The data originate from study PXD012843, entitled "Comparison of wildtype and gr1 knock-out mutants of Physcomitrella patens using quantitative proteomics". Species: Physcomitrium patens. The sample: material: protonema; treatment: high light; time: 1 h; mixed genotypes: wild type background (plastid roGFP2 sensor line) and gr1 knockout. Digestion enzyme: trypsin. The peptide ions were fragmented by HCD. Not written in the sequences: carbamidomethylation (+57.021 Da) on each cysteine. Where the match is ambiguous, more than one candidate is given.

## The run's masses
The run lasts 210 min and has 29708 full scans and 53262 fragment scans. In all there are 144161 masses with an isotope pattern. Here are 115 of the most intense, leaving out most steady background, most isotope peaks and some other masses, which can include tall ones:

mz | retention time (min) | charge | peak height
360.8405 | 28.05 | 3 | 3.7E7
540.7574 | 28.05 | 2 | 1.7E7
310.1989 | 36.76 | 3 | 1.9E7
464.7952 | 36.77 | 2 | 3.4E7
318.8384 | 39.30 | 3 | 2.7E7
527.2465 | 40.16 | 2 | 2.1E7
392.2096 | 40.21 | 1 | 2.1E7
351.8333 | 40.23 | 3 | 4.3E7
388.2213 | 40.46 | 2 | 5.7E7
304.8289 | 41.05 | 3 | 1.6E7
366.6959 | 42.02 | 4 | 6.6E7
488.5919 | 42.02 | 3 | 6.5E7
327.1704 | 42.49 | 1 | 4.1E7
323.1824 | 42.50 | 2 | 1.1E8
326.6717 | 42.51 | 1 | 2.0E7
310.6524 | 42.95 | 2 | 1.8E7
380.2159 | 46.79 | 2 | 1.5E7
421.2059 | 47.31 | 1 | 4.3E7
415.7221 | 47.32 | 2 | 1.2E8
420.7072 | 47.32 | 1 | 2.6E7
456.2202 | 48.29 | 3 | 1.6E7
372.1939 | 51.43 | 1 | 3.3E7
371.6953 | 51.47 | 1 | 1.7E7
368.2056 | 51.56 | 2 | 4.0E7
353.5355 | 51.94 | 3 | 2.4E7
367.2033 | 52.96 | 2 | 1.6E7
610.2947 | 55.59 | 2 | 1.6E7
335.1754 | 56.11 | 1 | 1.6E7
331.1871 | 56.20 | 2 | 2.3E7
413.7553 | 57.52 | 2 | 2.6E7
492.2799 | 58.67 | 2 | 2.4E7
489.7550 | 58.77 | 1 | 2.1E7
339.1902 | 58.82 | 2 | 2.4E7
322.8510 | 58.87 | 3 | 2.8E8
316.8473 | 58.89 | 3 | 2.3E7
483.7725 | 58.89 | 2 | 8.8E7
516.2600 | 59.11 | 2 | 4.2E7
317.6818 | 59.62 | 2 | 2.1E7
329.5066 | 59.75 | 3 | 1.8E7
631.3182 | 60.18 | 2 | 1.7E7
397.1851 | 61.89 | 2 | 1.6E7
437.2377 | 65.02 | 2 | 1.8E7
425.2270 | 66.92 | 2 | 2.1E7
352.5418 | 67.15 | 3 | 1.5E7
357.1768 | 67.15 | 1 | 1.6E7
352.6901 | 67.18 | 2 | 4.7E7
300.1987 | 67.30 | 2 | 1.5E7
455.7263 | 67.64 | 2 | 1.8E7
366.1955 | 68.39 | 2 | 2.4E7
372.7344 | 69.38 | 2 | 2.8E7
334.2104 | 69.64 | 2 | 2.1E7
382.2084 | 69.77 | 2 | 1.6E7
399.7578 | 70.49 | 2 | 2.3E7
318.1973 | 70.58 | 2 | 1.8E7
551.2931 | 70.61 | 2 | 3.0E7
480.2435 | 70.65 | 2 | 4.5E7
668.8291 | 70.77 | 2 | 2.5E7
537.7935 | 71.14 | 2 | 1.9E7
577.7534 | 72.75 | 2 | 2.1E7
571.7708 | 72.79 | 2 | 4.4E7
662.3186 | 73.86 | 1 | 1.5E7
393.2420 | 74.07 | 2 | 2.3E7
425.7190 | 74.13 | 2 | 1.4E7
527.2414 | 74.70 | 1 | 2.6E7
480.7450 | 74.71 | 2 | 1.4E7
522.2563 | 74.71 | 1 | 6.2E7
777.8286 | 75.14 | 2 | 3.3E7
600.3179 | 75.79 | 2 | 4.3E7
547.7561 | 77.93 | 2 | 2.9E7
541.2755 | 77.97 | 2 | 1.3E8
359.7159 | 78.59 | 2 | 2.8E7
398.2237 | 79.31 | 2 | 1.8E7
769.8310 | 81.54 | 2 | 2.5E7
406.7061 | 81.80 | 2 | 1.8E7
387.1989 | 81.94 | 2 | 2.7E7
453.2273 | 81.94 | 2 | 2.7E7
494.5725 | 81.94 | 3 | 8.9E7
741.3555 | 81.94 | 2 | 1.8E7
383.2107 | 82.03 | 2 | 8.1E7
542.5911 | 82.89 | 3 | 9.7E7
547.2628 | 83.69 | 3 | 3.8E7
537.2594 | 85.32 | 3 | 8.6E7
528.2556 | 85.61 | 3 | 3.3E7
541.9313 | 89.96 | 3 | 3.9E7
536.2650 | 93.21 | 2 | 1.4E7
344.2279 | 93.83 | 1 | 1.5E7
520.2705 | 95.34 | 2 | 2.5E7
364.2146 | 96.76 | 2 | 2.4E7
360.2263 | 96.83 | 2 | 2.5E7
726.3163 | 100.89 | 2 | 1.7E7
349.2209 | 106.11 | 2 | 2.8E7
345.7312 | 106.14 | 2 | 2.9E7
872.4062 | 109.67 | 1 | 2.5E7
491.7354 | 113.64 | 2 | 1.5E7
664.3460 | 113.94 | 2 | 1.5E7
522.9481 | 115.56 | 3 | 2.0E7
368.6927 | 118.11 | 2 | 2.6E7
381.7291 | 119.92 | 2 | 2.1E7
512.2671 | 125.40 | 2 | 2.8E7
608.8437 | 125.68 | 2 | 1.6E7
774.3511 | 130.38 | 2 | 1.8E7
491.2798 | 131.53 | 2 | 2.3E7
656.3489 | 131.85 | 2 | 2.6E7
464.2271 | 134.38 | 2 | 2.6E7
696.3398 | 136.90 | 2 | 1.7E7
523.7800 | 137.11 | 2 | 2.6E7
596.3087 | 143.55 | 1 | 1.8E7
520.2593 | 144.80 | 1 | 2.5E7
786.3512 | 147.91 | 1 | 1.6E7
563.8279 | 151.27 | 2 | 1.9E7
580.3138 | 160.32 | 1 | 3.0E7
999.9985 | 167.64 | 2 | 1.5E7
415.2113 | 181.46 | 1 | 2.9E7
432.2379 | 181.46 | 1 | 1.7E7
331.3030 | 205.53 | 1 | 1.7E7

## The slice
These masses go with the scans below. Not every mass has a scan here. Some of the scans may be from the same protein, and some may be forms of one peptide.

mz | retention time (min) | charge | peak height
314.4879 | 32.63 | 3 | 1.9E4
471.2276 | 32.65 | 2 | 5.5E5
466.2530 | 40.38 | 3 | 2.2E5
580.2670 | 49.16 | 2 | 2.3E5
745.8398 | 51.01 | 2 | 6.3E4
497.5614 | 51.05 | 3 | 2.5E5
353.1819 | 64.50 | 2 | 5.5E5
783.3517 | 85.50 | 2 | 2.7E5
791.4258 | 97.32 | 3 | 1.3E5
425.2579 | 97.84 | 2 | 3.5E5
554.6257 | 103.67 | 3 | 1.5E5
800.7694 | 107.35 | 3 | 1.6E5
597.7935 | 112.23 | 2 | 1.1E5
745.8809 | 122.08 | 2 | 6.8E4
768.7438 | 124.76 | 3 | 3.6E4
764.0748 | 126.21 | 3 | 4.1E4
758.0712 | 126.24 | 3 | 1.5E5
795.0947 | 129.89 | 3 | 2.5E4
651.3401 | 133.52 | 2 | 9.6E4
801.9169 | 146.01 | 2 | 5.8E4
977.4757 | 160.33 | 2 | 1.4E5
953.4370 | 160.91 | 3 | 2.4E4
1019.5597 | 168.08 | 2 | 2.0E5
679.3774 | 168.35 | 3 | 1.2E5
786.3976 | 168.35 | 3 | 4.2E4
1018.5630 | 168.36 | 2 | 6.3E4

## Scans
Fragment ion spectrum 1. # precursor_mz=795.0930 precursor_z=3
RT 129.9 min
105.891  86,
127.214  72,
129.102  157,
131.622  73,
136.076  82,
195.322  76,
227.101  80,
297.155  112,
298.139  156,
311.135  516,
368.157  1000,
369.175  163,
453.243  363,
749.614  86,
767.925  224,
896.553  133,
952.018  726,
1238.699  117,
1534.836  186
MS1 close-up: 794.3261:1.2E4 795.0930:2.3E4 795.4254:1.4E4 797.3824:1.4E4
Peptide: [Gln->pyro-Glu]-QAQGIPEAAPAQAAEAPVSAAPVKK
How sure: good, 90%
Protein: a variant or close relative of Ribosomal protein L19 (LOC112277606, A9S5S6)
Explained peaks: y1-H2O at 129.102; internal-PE at 227.101; internal-PAQ at 297.155; internal-PEA at 298.139; b3 at 311.135; b4 at 368.157; internal-PEAA at 369.175; y16++ at 767.925; y9 at 896.553; y20++ at 952.018; y13 at 1238.699; y16 at 1534.836

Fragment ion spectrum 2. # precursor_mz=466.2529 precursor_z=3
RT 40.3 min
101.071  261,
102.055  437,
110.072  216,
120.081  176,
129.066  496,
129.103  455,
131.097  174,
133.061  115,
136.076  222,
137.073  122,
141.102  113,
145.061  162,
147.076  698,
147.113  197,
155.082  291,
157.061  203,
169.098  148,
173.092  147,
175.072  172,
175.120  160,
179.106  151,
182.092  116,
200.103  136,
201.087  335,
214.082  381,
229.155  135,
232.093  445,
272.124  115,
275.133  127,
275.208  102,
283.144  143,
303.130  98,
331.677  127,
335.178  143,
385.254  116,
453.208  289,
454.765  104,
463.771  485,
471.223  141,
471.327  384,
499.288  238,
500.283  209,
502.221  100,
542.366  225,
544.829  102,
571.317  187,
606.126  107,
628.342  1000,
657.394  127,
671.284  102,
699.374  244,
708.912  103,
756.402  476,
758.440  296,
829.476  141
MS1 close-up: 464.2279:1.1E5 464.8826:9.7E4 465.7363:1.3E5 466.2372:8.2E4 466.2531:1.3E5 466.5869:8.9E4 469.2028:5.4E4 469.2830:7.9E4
Peptide: QAAEAPATDAPVKK
How sure: firm, 99%
Protein: a variant or close relative of Ribosomal protein L19 (LOC112277606, A9S5S6)
Explained peaks: a1 at 101.071; imm. E at 102.055; y1-H2O at 129.103; y1 at 147.113; b2-H2O at 182.092; b2 at 200.103; internal-AAE at 272.124; y2 at 275.208; b5-H2O at 453.208; y9-H2O++ at 454.765; y9++ at 463.771; b5 at 471.223; y4 at 471.327; y10++ at 499.288; y5 at 542.366; y6 at 657.394; y7 at 758.440; y8 at 829.476

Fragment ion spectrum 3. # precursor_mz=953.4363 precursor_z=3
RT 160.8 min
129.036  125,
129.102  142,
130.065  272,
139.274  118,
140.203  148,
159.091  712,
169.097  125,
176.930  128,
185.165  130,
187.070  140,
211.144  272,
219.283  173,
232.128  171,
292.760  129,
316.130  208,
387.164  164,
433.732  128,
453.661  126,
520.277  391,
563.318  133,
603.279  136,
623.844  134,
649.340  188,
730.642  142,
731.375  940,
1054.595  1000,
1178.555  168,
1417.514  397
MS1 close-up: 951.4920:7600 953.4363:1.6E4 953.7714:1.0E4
Peptide: KPEEWDDESDGEWEAPLIPNPEFK at M+1
How sure: tentative, 60%
Competing matches: something else (tentative, 40%)
Protein: Calreticulin (LOC112294652, A9SCB3), if the peptide is right
Explained peaks: y1-H2O at 129.102; imm. W at 159.091; b3-H2O++ at 169.097; internal-GE at 187.070; internal-PL at 211.144; internal-EW at 316.130; internal-WEA at 387.164; y4 at 520.277; y10++ at 563.318; y6 at 731.375; y9 at 1054.595

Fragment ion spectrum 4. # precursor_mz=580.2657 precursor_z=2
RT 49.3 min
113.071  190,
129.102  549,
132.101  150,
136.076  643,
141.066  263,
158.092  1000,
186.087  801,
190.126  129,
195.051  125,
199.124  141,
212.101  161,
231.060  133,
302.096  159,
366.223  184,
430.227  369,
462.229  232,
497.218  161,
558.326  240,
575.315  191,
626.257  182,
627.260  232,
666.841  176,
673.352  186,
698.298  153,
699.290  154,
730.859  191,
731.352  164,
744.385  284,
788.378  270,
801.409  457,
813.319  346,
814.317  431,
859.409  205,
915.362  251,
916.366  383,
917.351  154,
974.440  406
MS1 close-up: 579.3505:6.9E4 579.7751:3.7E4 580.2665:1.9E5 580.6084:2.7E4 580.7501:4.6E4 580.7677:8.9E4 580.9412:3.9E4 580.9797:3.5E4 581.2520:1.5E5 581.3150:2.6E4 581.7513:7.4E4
Peptide: NADDADKPNSL
How sure: firm, 99%
Protein: Uncharacterized protein (LOC112291319, A0A2K1JH07)
Explained peaks: y1 at 132.101; a2 at 158.092; b2 at 186.087; internal-ADD at 302.096; y4 at 430.227; y5 at 558.326; y6 at 673.352; y7 at 744.385; y8 at 859.409; y9 at 974.440

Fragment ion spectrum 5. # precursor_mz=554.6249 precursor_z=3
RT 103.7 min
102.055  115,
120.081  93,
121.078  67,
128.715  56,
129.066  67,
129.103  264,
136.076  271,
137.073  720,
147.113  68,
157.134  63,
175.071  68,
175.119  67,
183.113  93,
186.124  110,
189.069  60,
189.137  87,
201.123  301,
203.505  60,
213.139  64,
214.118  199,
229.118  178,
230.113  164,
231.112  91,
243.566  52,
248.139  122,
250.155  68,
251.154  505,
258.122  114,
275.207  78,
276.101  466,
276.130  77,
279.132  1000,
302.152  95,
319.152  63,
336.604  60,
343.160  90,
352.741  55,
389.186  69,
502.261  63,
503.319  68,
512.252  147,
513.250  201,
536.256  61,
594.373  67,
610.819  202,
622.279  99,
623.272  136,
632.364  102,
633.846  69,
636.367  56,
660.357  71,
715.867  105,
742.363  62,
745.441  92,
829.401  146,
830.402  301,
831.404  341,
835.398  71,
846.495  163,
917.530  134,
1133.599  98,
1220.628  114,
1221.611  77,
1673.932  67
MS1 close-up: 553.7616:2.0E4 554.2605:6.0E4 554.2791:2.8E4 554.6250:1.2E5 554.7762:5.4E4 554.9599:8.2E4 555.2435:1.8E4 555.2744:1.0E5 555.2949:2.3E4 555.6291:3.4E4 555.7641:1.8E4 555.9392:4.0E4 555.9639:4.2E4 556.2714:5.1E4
Peptide: GGVEVSSEATLEDLKK
How sure: firm, 99%
Protein: Enoyl-CoA reductase (LOC112293489, A9RLI4)
Explained peaks: imm. E at 102.055; y1-H2O at 129.103; y1 at 147.113; a3 at 186.124; b3 at 214.118; y2 at 275.207; b4 at 343.160; y4 at 503.319; y11++ at 610.819; y5 at 632.364; y12++ at 660.357; y13-H2O++ at 715.867; y6 at 745.441; y7 at 846.495; y8 at 917.530; y10 at 1133.599; y11 at 1220.628

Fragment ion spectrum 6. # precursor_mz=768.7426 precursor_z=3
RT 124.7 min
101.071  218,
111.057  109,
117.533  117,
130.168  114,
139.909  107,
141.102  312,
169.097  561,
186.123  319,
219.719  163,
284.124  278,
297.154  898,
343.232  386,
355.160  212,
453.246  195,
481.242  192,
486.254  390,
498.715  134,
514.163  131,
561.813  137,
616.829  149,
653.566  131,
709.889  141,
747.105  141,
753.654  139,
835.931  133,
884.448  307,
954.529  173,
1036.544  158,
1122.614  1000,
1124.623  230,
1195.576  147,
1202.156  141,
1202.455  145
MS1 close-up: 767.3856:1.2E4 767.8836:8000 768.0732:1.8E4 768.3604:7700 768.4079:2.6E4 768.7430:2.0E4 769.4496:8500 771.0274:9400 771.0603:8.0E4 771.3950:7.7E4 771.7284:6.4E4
Peptide: QAQGISEVAPAQPADAPVSAAPVK at M+2
How sure: tentative, 60%
Competing matches: something else (tentative, 40%)
Protein: Ribosomal protein L19 (LOC112277606, A9S5S6), if the peptide is right
Explained peaks: a1 at 101.071; internal-PAD at 284.124; internal-PAQ at 297.154; y3 at 343.232; internal-PADA at 355.160; b5-NH3 at 481.242; y12++ at 561.813; y13-H2O++ at 616.829; y15++ at 709.889; b9 at 884.448; y10 at 954.529; y12 at 1122.614

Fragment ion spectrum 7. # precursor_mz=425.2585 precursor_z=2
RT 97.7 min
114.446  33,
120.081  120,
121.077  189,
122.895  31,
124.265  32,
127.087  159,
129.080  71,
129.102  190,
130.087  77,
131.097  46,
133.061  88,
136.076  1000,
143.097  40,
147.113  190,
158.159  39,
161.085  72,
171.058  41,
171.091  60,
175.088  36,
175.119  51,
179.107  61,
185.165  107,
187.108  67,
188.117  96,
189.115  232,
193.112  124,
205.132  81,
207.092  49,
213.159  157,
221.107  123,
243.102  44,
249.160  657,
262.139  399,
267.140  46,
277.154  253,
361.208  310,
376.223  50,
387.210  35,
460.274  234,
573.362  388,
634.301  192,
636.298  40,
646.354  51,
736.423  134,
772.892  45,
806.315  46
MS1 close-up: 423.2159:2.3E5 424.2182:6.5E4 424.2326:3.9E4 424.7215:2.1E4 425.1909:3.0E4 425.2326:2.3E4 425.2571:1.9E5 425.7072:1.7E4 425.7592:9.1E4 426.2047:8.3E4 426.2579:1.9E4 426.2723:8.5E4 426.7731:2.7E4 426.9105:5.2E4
Peptide: LYIVVDK
How sure: firm, 99%
Protein: Pectinesterase (LOC112277422, A0A2K1IDP0)
Explained peaks: y1-H2O at 129.102; y1-NH3 at 130.087; imm. Y at 136.076; y1 at 147.113; internal-IV-CO at 185.165; internal-IV at 213.159; a2 at 249.160; y2 at 262.139; b2 at 277.154; y3 at 361.208; internal-YIV at 376.223; y4 at 460.274; y5 at 573.362; y6 at 736.423

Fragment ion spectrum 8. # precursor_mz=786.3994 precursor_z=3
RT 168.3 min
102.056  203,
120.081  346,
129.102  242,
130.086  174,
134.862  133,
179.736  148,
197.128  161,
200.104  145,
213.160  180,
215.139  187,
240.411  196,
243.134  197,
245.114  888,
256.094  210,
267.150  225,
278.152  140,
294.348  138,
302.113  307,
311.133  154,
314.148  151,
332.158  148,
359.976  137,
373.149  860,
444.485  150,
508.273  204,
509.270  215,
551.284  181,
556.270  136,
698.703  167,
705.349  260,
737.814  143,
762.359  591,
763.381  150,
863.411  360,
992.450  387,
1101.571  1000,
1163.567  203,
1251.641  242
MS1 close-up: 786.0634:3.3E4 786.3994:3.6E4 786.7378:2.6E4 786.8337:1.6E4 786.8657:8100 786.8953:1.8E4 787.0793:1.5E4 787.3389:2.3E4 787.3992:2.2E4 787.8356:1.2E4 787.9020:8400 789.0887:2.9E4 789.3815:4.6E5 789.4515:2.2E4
Peptide: EDPTLKPVLEEIETGGPAAMMK at M+1
How sure: good, 90%
Protein: STI1/HOP DP domain-containing protein (LOC112285686, A9RGG9)
Explained peaks: a1 at 102.056; y1-H2O at 129.102; y1-NH3 at 130.086; y2 at 278.152; b5 at 556.270; y7 at 705.349; y8 at 762.359; y9 at 863.411; y10 at 992.450; b11 at 1251.641

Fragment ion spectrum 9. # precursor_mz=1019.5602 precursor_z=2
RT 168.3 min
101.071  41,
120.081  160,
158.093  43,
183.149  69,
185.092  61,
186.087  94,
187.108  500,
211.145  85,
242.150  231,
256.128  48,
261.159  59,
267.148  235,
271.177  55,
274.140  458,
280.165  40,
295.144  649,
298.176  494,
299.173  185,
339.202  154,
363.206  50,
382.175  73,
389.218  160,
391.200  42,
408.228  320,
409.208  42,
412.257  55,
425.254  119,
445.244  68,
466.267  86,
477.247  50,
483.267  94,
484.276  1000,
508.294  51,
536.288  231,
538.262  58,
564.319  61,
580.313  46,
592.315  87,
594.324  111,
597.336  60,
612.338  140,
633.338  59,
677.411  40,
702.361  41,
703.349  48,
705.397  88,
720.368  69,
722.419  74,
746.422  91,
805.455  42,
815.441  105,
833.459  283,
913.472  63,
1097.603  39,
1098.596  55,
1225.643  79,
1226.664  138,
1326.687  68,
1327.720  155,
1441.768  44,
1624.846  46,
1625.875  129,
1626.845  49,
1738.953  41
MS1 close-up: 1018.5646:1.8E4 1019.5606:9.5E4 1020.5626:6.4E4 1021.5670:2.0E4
Peptide: NALLGGALTGAALSLTEPNPR at M+2
How sure: good, 85%
Competing matches: something else (speculative, 15%)
Protein: a variant or close relative of Uncharacterized protein (LOC112280612, A9T2Y3)
Explained peaks: a2 at 158.093; b2 at 186.087; a3 at 271.177; b3 at 299.173; b4 at 412.257; y4 at 483.267; b6-H2O at 508.294; b7-NH3 at 580.313; b7 at 597.336; y8 at 913.472; y10 at 1097.603; y12 at 1225.643; y13 at 1326.687; y17 at 1624.846

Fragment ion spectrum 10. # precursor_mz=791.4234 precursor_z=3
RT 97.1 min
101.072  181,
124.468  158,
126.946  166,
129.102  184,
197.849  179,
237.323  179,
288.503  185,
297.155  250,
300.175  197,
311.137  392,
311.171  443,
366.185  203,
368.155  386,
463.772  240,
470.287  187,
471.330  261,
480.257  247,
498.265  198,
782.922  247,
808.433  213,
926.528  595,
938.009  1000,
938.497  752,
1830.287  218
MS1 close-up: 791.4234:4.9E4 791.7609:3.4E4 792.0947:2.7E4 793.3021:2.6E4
Peptide: QAQGIPAAAPAQAAEAPATDAPVKK
How sure: tentative, 60%
Competing matches: something else (tentative, 40%)
Protein: a variant or close relative of Ribosomal protein L19 (LOC112277606, A9S5S6), if the peptide is right
Explained peaks: a1 at 101.072; y1-H2O at 129.102; internal-PAQ at 297.155; b3-NH3 at 311.137; internal-PAAA at 311.171; b4-NH3 at 368.155; y9++ at 463.772; y4 at 471.330; b5-H2O at 480.257; b5 at 498.265; y16++ at 782.922; b9 at 808.433; y9 at 926.528; y20++ at 938.009

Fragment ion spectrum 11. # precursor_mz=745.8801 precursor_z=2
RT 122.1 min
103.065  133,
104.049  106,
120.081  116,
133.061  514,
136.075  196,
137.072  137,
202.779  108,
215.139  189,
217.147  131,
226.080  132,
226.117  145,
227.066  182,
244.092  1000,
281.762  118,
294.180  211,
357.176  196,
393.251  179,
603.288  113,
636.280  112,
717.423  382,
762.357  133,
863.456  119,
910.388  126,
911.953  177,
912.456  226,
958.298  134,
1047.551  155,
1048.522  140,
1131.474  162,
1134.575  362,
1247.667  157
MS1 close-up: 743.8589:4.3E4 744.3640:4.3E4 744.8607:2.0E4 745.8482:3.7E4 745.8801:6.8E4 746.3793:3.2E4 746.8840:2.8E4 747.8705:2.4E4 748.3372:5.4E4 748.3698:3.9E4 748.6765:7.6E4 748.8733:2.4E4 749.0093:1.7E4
Peptide: DQLSSDQPQVVFK
How sure: firm, 99%
Protein: Enoyl-CoA reductase (LOC112293489, A9RLI4)
Explained peaks: imm. F at 120.081; b2-H2O at 226.080; internal-QP at 226.117; b2-NH3 at 227.066; b2 at 244.092; y2 at 294.180; b3 at 357.176; y3 at 393.251; y6 at 717.423; y9 at 1047.551; y10 at 1134.575; y11 at 1247.667

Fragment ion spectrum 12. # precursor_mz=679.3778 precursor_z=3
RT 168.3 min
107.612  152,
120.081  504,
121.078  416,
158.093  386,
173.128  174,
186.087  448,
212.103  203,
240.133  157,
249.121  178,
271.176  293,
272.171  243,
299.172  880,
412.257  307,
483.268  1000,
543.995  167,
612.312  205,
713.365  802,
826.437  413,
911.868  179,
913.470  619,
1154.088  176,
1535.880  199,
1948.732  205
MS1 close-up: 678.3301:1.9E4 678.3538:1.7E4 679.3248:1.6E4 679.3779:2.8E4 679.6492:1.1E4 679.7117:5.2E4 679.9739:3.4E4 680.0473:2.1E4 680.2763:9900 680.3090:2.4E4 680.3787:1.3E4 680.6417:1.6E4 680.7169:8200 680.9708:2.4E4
Peptide: NALLGGALTGAALSLTEPNPR
How sure: good, 90%
Protein: a variant or close relative of Uncharacterized protein (LOC112280612, A9T2Y3)
Explained peaks: a2 at 158.093; b2 at 186.087; internal-PN at 212.103; a3 at 271.176; y2 at 272.171; b3 at 299.172; b4 at 412.257; y4 at 483.268; y5 at 612.312; y6 at 713.365; y7 at 826.437; y8 at 913.470

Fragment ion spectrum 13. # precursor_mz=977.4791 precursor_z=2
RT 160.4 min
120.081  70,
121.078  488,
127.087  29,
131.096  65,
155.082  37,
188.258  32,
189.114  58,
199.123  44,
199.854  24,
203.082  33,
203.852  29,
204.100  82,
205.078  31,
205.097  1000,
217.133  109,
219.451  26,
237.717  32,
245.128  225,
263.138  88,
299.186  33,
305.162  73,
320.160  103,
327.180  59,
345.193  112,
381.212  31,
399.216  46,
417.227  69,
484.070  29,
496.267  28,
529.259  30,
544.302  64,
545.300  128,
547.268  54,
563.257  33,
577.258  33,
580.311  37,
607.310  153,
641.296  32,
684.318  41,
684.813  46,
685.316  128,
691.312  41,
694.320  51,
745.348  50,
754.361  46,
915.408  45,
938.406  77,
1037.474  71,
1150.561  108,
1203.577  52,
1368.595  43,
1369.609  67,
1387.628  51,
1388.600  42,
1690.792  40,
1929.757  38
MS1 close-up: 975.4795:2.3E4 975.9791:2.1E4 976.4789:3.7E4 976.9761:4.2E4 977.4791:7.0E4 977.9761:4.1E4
Peptide: AGSVFDNILVTDDPEYAK
How sure: good, 90%
Protein: Calreticulin (LOC112294652, A9SCB3)
Explained peaks: imm. F at 120.081; y3 at 381.212; b6 at 577.258; y5 at 607.310; b7 at 691.312; y8 at 938.406; y9 at 1037.474; y10 at 1150.561

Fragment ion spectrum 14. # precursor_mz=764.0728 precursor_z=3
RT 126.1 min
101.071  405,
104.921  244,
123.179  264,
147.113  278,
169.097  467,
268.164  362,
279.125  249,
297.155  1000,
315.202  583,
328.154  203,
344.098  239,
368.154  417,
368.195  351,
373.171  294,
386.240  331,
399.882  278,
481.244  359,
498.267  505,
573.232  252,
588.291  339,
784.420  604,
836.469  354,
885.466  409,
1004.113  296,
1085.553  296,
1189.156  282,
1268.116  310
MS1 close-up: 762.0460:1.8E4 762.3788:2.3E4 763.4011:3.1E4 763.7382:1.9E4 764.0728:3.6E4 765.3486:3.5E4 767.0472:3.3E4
Peptide: QAQGIPAVAPAQAAETPVSDAPAK at M+2
How sure: good, 90%
Protein: a variant or close relative of Ribosomal protein L19 (LOC112277606, A9S5S6)
Explained peaks: a1 at 101.071; y1 at 147.113; internal-PA at 169.097; internal-GIP at 268.164; internal-PAQ at 297.155; y3 at 315.202; b4-NH3 at 368.154; internal-APAQ at 368.195; internal-AAET at 373.171; y4 at 386.240; b5-NH3 at 481.244; b5 at 498.267; y6 at 588.291; y8 at 784.420; b9 at 836.469; y9 at 885.466; y11 at 1085.553

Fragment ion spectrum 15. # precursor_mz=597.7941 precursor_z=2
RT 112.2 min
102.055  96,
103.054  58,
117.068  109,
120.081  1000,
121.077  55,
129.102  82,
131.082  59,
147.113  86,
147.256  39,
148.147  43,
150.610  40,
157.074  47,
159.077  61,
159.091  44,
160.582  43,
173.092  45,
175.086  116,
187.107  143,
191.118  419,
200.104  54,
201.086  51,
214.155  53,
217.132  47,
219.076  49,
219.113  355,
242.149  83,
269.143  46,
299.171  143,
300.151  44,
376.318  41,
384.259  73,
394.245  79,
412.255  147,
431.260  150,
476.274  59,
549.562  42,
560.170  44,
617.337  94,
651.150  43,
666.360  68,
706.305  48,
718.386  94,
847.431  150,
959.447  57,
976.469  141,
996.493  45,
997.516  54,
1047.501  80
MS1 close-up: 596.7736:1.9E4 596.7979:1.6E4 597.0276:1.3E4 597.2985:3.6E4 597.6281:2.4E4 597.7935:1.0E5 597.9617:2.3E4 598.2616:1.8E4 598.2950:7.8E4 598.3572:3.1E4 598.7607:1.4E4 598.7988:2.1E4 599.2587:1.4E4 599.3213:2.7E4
Peptide: FAEETWGNIK
How sure: firm, 99%
Protein: Calreticulin (LOC112294652, A9SCB3)
Explained peaks: imm. E at 102.055; imm. F at 120.081; y1-H2O at 129.102; y1 at 147.113; imm. W at 159.091; internal-AE-CO at 173.092; a2 at 191.118; internal-AE at 201.086; b2 at 219.113; y4 at 431.260; y5 at 617.337; y6 at 718.386; y7 at 847.431; y8-NH3 at 959.447; y8 at 976.469; y9 at 1047.501

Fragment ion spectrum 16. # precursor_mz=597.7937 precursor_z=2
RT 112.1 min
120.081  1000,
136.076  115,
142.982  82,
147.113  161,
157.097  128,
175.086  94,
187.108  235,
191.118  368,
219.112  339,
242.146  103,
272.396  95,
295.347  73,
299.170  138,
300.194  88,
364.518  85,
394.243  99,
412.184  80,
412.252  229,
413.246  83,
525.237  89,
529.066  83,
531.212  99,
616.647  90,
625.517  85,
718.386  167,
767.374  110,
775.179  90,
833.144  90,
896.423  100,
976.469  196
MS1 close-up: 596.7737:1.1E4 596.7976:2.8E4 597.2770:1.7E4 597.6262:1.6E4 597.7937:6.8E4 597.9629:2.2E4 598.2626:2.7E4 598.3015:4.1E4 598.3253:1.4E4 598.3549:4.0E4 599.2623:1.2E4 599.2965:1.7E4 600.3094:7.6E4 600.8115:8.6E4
The same precursor as scan 15 and at about the same time. Shared peaks include that scan's b2, y1, y6 and y8.
Peptide: FAEETWGNIK
How sure: good, 90%
Protein: Calreticulin (LOC112294652, A9SCB3)
Explained peaks: imm. F at 120.081; y1 at 147.113; a2 at 191.118; b2 at 219.112; y6 at 718.386; y8 at 976.469

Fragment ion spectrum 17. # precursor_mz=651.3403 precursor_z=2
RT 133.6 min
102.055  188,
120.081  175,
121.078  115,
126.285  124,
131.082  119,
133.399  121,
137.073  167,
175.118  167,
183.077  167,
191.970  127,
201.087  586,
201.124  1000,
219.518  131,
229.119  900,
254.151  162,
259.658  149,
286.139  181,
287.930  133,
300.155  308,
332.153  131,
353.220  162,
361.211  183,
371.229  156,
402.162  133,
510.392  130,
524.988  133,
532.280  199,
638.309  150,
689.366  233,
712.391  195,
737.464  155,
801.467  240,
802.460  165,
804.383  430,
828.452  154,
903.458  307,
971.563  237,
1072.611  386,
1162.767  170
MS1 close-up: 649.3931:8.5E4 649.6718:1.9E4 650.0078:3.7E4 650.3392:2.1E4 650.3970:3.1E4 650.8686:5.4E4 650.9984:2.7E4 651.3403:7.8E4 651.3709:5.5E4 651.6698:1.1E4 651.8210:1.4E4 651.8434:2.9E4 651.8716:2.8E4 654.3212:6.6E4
Peptide: EAVVVDAAWDVK
How sure: firm, 99%
Protein: Metallo-beta-lactamase domain-containing protein (LOC112279898, A0A2K1KVU8)
Explained peaks: a1 at 102.055; b2-H2O at 183.077; b2 at 201.087; internal-VDA at 286.139; b3 at 300.155; y3 at 361.211; y6 at 689.366; y7 at 804.383; y8 at 903.458

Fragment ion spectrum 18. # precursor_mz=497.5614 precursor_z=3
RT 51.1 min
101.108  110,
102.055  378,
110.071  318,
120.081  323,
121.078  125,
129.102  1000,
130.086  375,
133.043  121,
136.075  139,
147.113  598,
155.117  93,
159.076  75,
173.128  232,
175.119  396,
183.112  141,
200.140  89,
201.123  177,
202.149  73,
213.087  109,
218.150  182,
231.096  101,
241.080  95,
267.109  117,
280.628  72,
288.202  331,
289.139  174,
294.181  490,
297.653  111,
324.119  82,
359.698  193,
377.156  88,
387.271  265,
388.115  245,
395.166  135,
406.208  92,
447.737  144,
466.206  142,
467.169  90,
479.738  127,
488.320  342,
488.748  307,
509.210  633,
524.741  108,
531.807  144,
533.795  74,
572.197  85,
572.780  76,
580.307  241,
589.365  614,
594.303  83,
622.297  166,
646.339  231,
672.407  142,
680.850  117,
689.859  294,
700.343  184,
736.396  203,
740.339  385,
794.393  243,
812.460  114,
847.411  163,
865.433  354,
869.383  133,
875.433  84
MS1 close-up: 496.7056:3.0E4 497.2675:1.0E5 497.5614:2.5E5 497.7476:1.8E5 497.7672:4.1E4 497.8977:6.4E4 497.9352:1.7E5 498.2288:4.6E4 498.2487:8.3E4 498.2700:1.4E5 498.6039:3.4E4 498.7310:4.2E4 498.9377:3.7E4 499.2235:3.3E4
Peptide: HEQNIECGGGYVK
How sure: firm, 99%
Protein: Calreticulin (LOC112294652, A9SCB3)
Explained peaks: imm. K at 101.108; imm. E at 102.055; imm. H at 110.071; y1-H2O at 129.102; y1-NH3 at 130.086; imm. C(cam) at 133.043; imm. Y at 136.075; y1 at 147.113; b2 at 267.109; b3-H2O at 377.156; b3 at 395.166; b4 at 509.210; y6 at 580.307; a5 at 594.303; b5 at 622.297; y7 at 740.339; y8 at 869.383

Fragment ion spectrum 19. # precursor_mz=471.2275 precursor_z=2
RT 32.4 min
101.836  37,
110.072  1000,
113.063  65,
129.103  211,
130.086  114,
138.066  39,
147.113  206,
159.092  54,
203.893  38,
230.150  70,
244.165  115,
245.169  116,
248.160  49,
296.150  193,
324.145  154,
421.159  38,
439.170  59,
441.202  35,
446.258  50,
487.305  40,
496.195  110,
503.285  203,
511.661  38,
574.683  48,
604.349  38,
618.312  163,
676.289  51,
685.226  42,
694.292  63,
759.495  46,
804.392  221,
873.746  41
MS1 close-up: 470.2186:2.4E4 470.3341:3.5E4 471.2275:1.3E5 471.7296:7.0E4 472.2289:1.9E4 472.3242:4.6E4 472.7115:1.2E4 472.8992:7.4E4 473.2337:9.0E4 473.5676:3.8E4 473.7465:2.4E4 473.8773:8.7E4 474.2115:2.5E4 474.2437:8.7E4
Peptide: HWDGPTTK
How sure: firm, 99%
Protein: Fructose-1,6-bisphosphatase, cytosolic (LOC112290176, A9TZF5)
Explained peaks: imm. H at 110.072; y1-H2O at 129.103; y1-NH3 at 130.086; y1 at 147.113; imm. W at 159.092; y2-H2O at 230.150; y2 at 248.160; a2 at 296.150; b2 at 324.145; b3-H2O at 421.159; b3 at 439.170; y4 at 446.258; b4 at 496.195; y5 at 503.285; y6 at 618.312; b6-H2O at 676.289; b6 at 694.292; y7 at 804.392

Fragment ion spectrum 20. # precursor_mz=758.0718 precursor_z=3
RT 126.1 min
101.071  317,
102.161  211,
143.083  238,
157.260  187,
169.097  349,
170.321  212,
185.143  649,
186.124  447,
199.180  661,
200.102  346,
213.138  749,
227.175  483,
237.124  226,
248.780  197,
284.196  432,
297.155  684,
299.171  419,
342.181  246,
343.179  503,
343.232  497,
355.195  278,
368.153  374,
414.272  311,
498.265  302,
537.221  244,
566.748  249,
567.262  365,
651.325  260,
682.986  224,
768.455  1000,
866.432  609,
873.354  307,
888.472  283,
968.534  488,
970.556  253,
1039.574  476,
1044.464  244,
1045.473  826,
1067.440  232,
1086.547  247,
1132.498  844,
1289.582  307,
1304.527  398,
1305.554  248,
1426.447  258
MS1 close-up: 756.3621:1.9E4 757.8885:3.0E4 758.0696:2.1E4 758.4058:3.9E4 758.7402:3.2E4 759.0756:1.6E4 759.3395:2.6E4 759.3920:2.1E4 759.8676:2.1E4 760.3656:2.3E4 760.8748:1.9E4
Peptide: QAQGIPEAAPAQAAEAPVSAAPVK
How sure: good, 90%
Protein: a variant or close relative of Ribosomal protein L19 (LOC112277606, A9S5S6)
Explained peaks: a1 at 101.071; b2 at 200.102; internal-PAQ at 297.155; internal-QGI at 299.171; y3 at 343.232; internal-APVS at 355.195; b4-NH3 at 368.153; y4 at 414.272; b5 at 498.265; y8 at 768.455; b9 at 866.432; y10 at 968.534; y11 at 1039.574

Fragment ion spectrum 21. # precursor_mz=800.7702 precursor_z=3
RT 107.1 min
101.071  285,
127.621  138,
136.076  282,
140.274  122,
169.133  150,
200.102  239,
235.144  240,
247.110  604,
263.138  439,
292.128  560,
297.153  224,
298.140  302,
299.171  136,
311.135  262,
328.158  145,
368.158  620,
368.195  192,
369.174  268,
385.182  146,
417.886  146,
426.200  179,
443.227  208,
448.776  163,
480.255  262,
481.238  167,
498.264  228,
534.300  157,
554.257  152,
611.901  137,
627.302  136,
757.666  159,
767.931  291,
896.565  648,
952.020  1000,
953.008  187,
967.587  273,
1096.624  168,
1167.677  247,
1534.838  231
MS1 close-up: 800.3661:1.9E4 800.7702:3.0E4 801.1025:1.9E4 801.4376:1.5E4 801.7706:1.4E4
Compared with scan 1, this peptide measures about 17.03 Da heavier. The peaks in common include that scan's y9, y16, y16++ and y20++. Moved by the same mass: that scan's b3 to 328.158, b4 to 385.182.
Peptide: QAQGIPEAAPAQAAEAPVSAAPVKK
How sure: good, 90%
Protein: a variant or close relative of Ribosomal protein L19 (LOC112277606, A9S5S6)
Explained peaks: a1 at 101.071; b2 at 200.102; internal-PAQ at 297.153; internal-PEA at 298.140; internal-QGI at 299.171; b3-NH3 at 311.135; b3 at 328.158; b4-NH3 at 368.158; internal-PEAA at 369.174; b4 at 385.182; y9++ at 448.776; b5-H2O at 480.255; b5-NH3 at 481.238; b5 at 498.264; y16++ at 767.931; y9 at 896.565; y20++ at 952.020; y10 at 967.587; y11 at 1096.624; y12 at 1167.677; y16 at 1534.838

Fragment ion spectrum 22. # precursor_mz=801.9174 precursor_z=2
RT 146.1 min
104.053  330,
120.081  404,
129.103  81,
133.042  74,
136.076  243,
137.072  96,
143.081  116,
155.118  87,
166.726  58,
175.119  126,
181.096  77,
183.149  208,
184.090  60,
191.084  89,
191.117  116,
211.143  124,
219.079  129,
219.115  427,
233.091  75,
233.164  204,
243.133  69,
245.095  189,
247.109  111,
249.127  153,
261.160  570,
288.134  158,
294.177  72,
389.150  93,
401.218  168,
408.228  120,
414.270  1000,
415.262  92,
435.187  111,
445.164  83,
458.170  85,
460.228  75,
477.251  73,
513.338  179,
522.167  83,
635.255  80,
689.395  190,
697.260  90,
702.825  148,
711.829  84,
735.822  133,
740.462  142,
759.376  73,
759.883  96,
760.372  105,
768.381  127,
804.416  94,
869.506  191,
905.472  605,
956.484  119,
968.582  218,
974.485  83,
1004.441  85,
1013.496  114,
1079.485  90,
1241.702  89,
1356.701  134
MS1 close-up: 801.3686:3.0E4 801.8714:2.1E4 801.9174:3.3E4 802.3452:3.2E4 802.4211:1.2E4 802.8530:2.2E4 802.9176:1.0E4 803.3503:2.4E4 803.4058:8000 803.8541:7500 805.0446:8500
Peptide: M[Oxidation]VDCLVEGGIVPGIK
How sure: firm, 99%
Protein: Fructose-bisphosphate aldolase (LOC112283970, A0A2K1LA76)
Explained peaks: imm. M at 104.053; y1-H2O at 129.103; imm. C(cam) at 133.042; a2 at 219.115; b2 at 247.109; internal-DCL at 389.150; y4 at 414.270; b4-CH4SO at 458.170; y5 at 513.338; b4 at 522.167; b5 at 635.255; y8 at 740.462; y9 at 869.506; y10 at 968.582; y12 at 1241.702; y13 at 1356.701

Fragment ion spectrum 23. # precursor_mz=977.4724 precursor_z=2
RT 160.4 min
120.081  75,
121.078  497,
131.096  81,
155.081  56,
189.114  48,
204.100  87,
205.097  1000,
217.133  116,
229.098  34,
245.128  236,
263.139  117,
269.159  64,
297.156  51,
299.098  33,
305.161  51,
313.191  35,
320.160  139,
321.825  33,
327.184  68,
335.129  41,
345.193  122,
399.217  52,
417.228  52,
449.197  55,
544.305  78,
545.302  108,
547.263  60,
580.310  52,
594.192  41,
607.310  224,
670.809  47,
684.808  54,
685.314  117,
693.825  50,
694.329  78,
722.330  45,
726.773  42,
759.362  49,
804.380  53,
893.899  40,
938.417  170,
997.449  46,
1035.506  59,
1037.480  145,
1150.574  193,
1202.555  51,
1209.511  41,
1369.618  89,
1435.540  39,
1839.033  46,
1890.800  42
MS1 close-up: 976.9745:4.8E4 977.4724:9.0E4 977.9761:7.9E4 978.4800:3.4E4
The same precursor as scan 13 and at about the same time. The peaks in common include scan 13's y5, y8, y9 and y10.
Peptide: AGSVFDNILVTDDPEYAK
How sure: good, 90%
Protein: Calreticulin (LOC112294652, A9SCB3)
Explained peaks: imm. F at 120.081; b4-H2O at 297.156; y5 at 607.310; y6 at 722.330; b8 at 804.380; y8 at 938.417; y9 at 1037.480; y10 at 1150.574

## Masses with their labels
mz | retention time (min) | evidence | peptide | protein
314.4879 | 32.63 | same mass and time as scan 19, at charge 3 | HWDGPTTK | Fructose-1,6-bisphosphatase, cytosolic (A9TZF5)
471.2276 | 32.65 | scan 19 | HWDGPTTK | Fructose-1,6-bisphosphatase, cytosolic (A9TZF5)
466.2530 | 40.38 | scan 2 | QAAEAPATDAPVKK | a variant or close relative of Ribosomal protein L19 (A9S5S6)
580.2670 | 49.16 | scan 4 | NADDADKPNSL | Uncharacterized protein (A0A2K1JH07)
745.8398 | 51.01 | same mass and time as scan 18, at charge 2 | HEQNIECGGGYVK | Calreticulin (A9SCB3)
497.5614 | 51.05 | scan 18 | HEQNIECGGGYVK | Calreticulin (A9SCB3)
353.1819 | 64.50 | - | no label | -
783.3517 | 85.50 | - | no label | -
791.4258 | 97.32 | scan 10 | QAQGIPAAAPAQAAEAPATDAPVKK (uncertain) | a variant or close relative of Ribosomal protein L19 (A9S5S6), if the peptide is right
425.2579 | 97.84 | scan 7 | LYIVVDK | Pectinesterase (A0A2K1IDP0)
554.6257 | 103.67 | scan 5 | GGVEVSSEATLEDLKK | Enoyl-CoA reductase (A9RLI4)
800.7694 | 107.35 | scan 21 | QAQGIPEAAPAQAAEAPVSAAPVKK | a variant or close relative of Ribosomal protein L19 (A9S5S6)
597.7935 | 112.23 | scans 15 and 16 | FAEETWGNIK | Calreticulin (A9SCB3)
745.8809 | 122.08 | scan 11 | DQLSSDQPQVVFK | Enoyl-CoA reductase (A9RLI4)
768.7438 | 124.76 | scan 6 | QAQGISEVAPAQPADAPVSAAPVK at M+2 (uncertain) | Ribosomal protein L19 (A9S5S6), if the peptide is right
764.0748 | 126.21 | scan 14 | QAQGIPAVAPAQAAETPVSDAPAK at M+2 | a variant or close relative of Ribosomal protein L19 (A9S5S6)
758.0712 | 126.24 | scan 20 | QAQGIPEAAPAQAAEAPVSAAPVK | a variant or close relative of Ribosomal protein L19 (A9S5S6)
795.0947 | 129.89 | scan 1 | [Gln->pyro-Glu]-QAQGIPEAAPAQAAEAPVSAAPVKK | a variant or close relative of Ribosomal protein L19 (A9S5S6)
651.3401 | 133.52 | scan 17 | EAVVVDAAWDVK | Metallo-beta-lactamase domain-containing protein (A0A2K1KVU8)
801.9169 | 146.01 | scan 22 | M[Oxidation]VDCLVEGGIVPGIK | Fructose-bisphosphate aldolase (A0A2K1LA76)
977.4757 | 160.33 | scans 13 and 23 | AGSVFDNILVTDDPEYAK | Calreticulin (A9SCB3)
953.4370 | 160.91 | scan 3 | KPEEWDDESDGEWEAPLIPNPEFK at M+1 (uncertain) | Calreticulin (A9SCB3), if the peptide is right
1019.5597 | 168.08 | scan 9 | NALLGGALTGAALSLTEPNPR at M+2 | a variant or close relative of Uncharacterized protein (A9T2Y3)
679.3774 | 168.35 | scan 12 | NALLGGALTGAALSLTEPNPR | a variant or close relative of Uncharacterized protein (A9T2Y3)
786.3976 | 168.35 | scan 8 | EDPTLKPVLEEIETGGPAAMMK at M+1 | STI1/HOP DP domain-containing protein (A9RGG9)
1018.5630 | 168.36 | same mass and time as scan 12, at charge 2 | NALLGGALTGAALSLTEPNPR | a variant or close relative of Uncharacterized protein (A9T2Y3)

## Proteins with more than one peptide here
- Scans 1, 2, 14, 20 and 21: 4 peptides of Ribosomal protein L19 (LOC112277606, A9S5S6) or of its close relatives. Scans 6 and 10 may belong here too.
- Scans 5 and 11: 2 peptides of Enoyl-CoA reductase (LOC112293489, A9RLI4). These scans cover residues 22-37 and 75-87 of its 314 residues.
- Scans 13, 15, 16, 18 and 23: 3 peptides of Calreticulin (LOC112294652, A9SCB3). These scans cover residues 103-115, 328-345 and 347-356 of its 400 residues. Scan 3 may belong here too.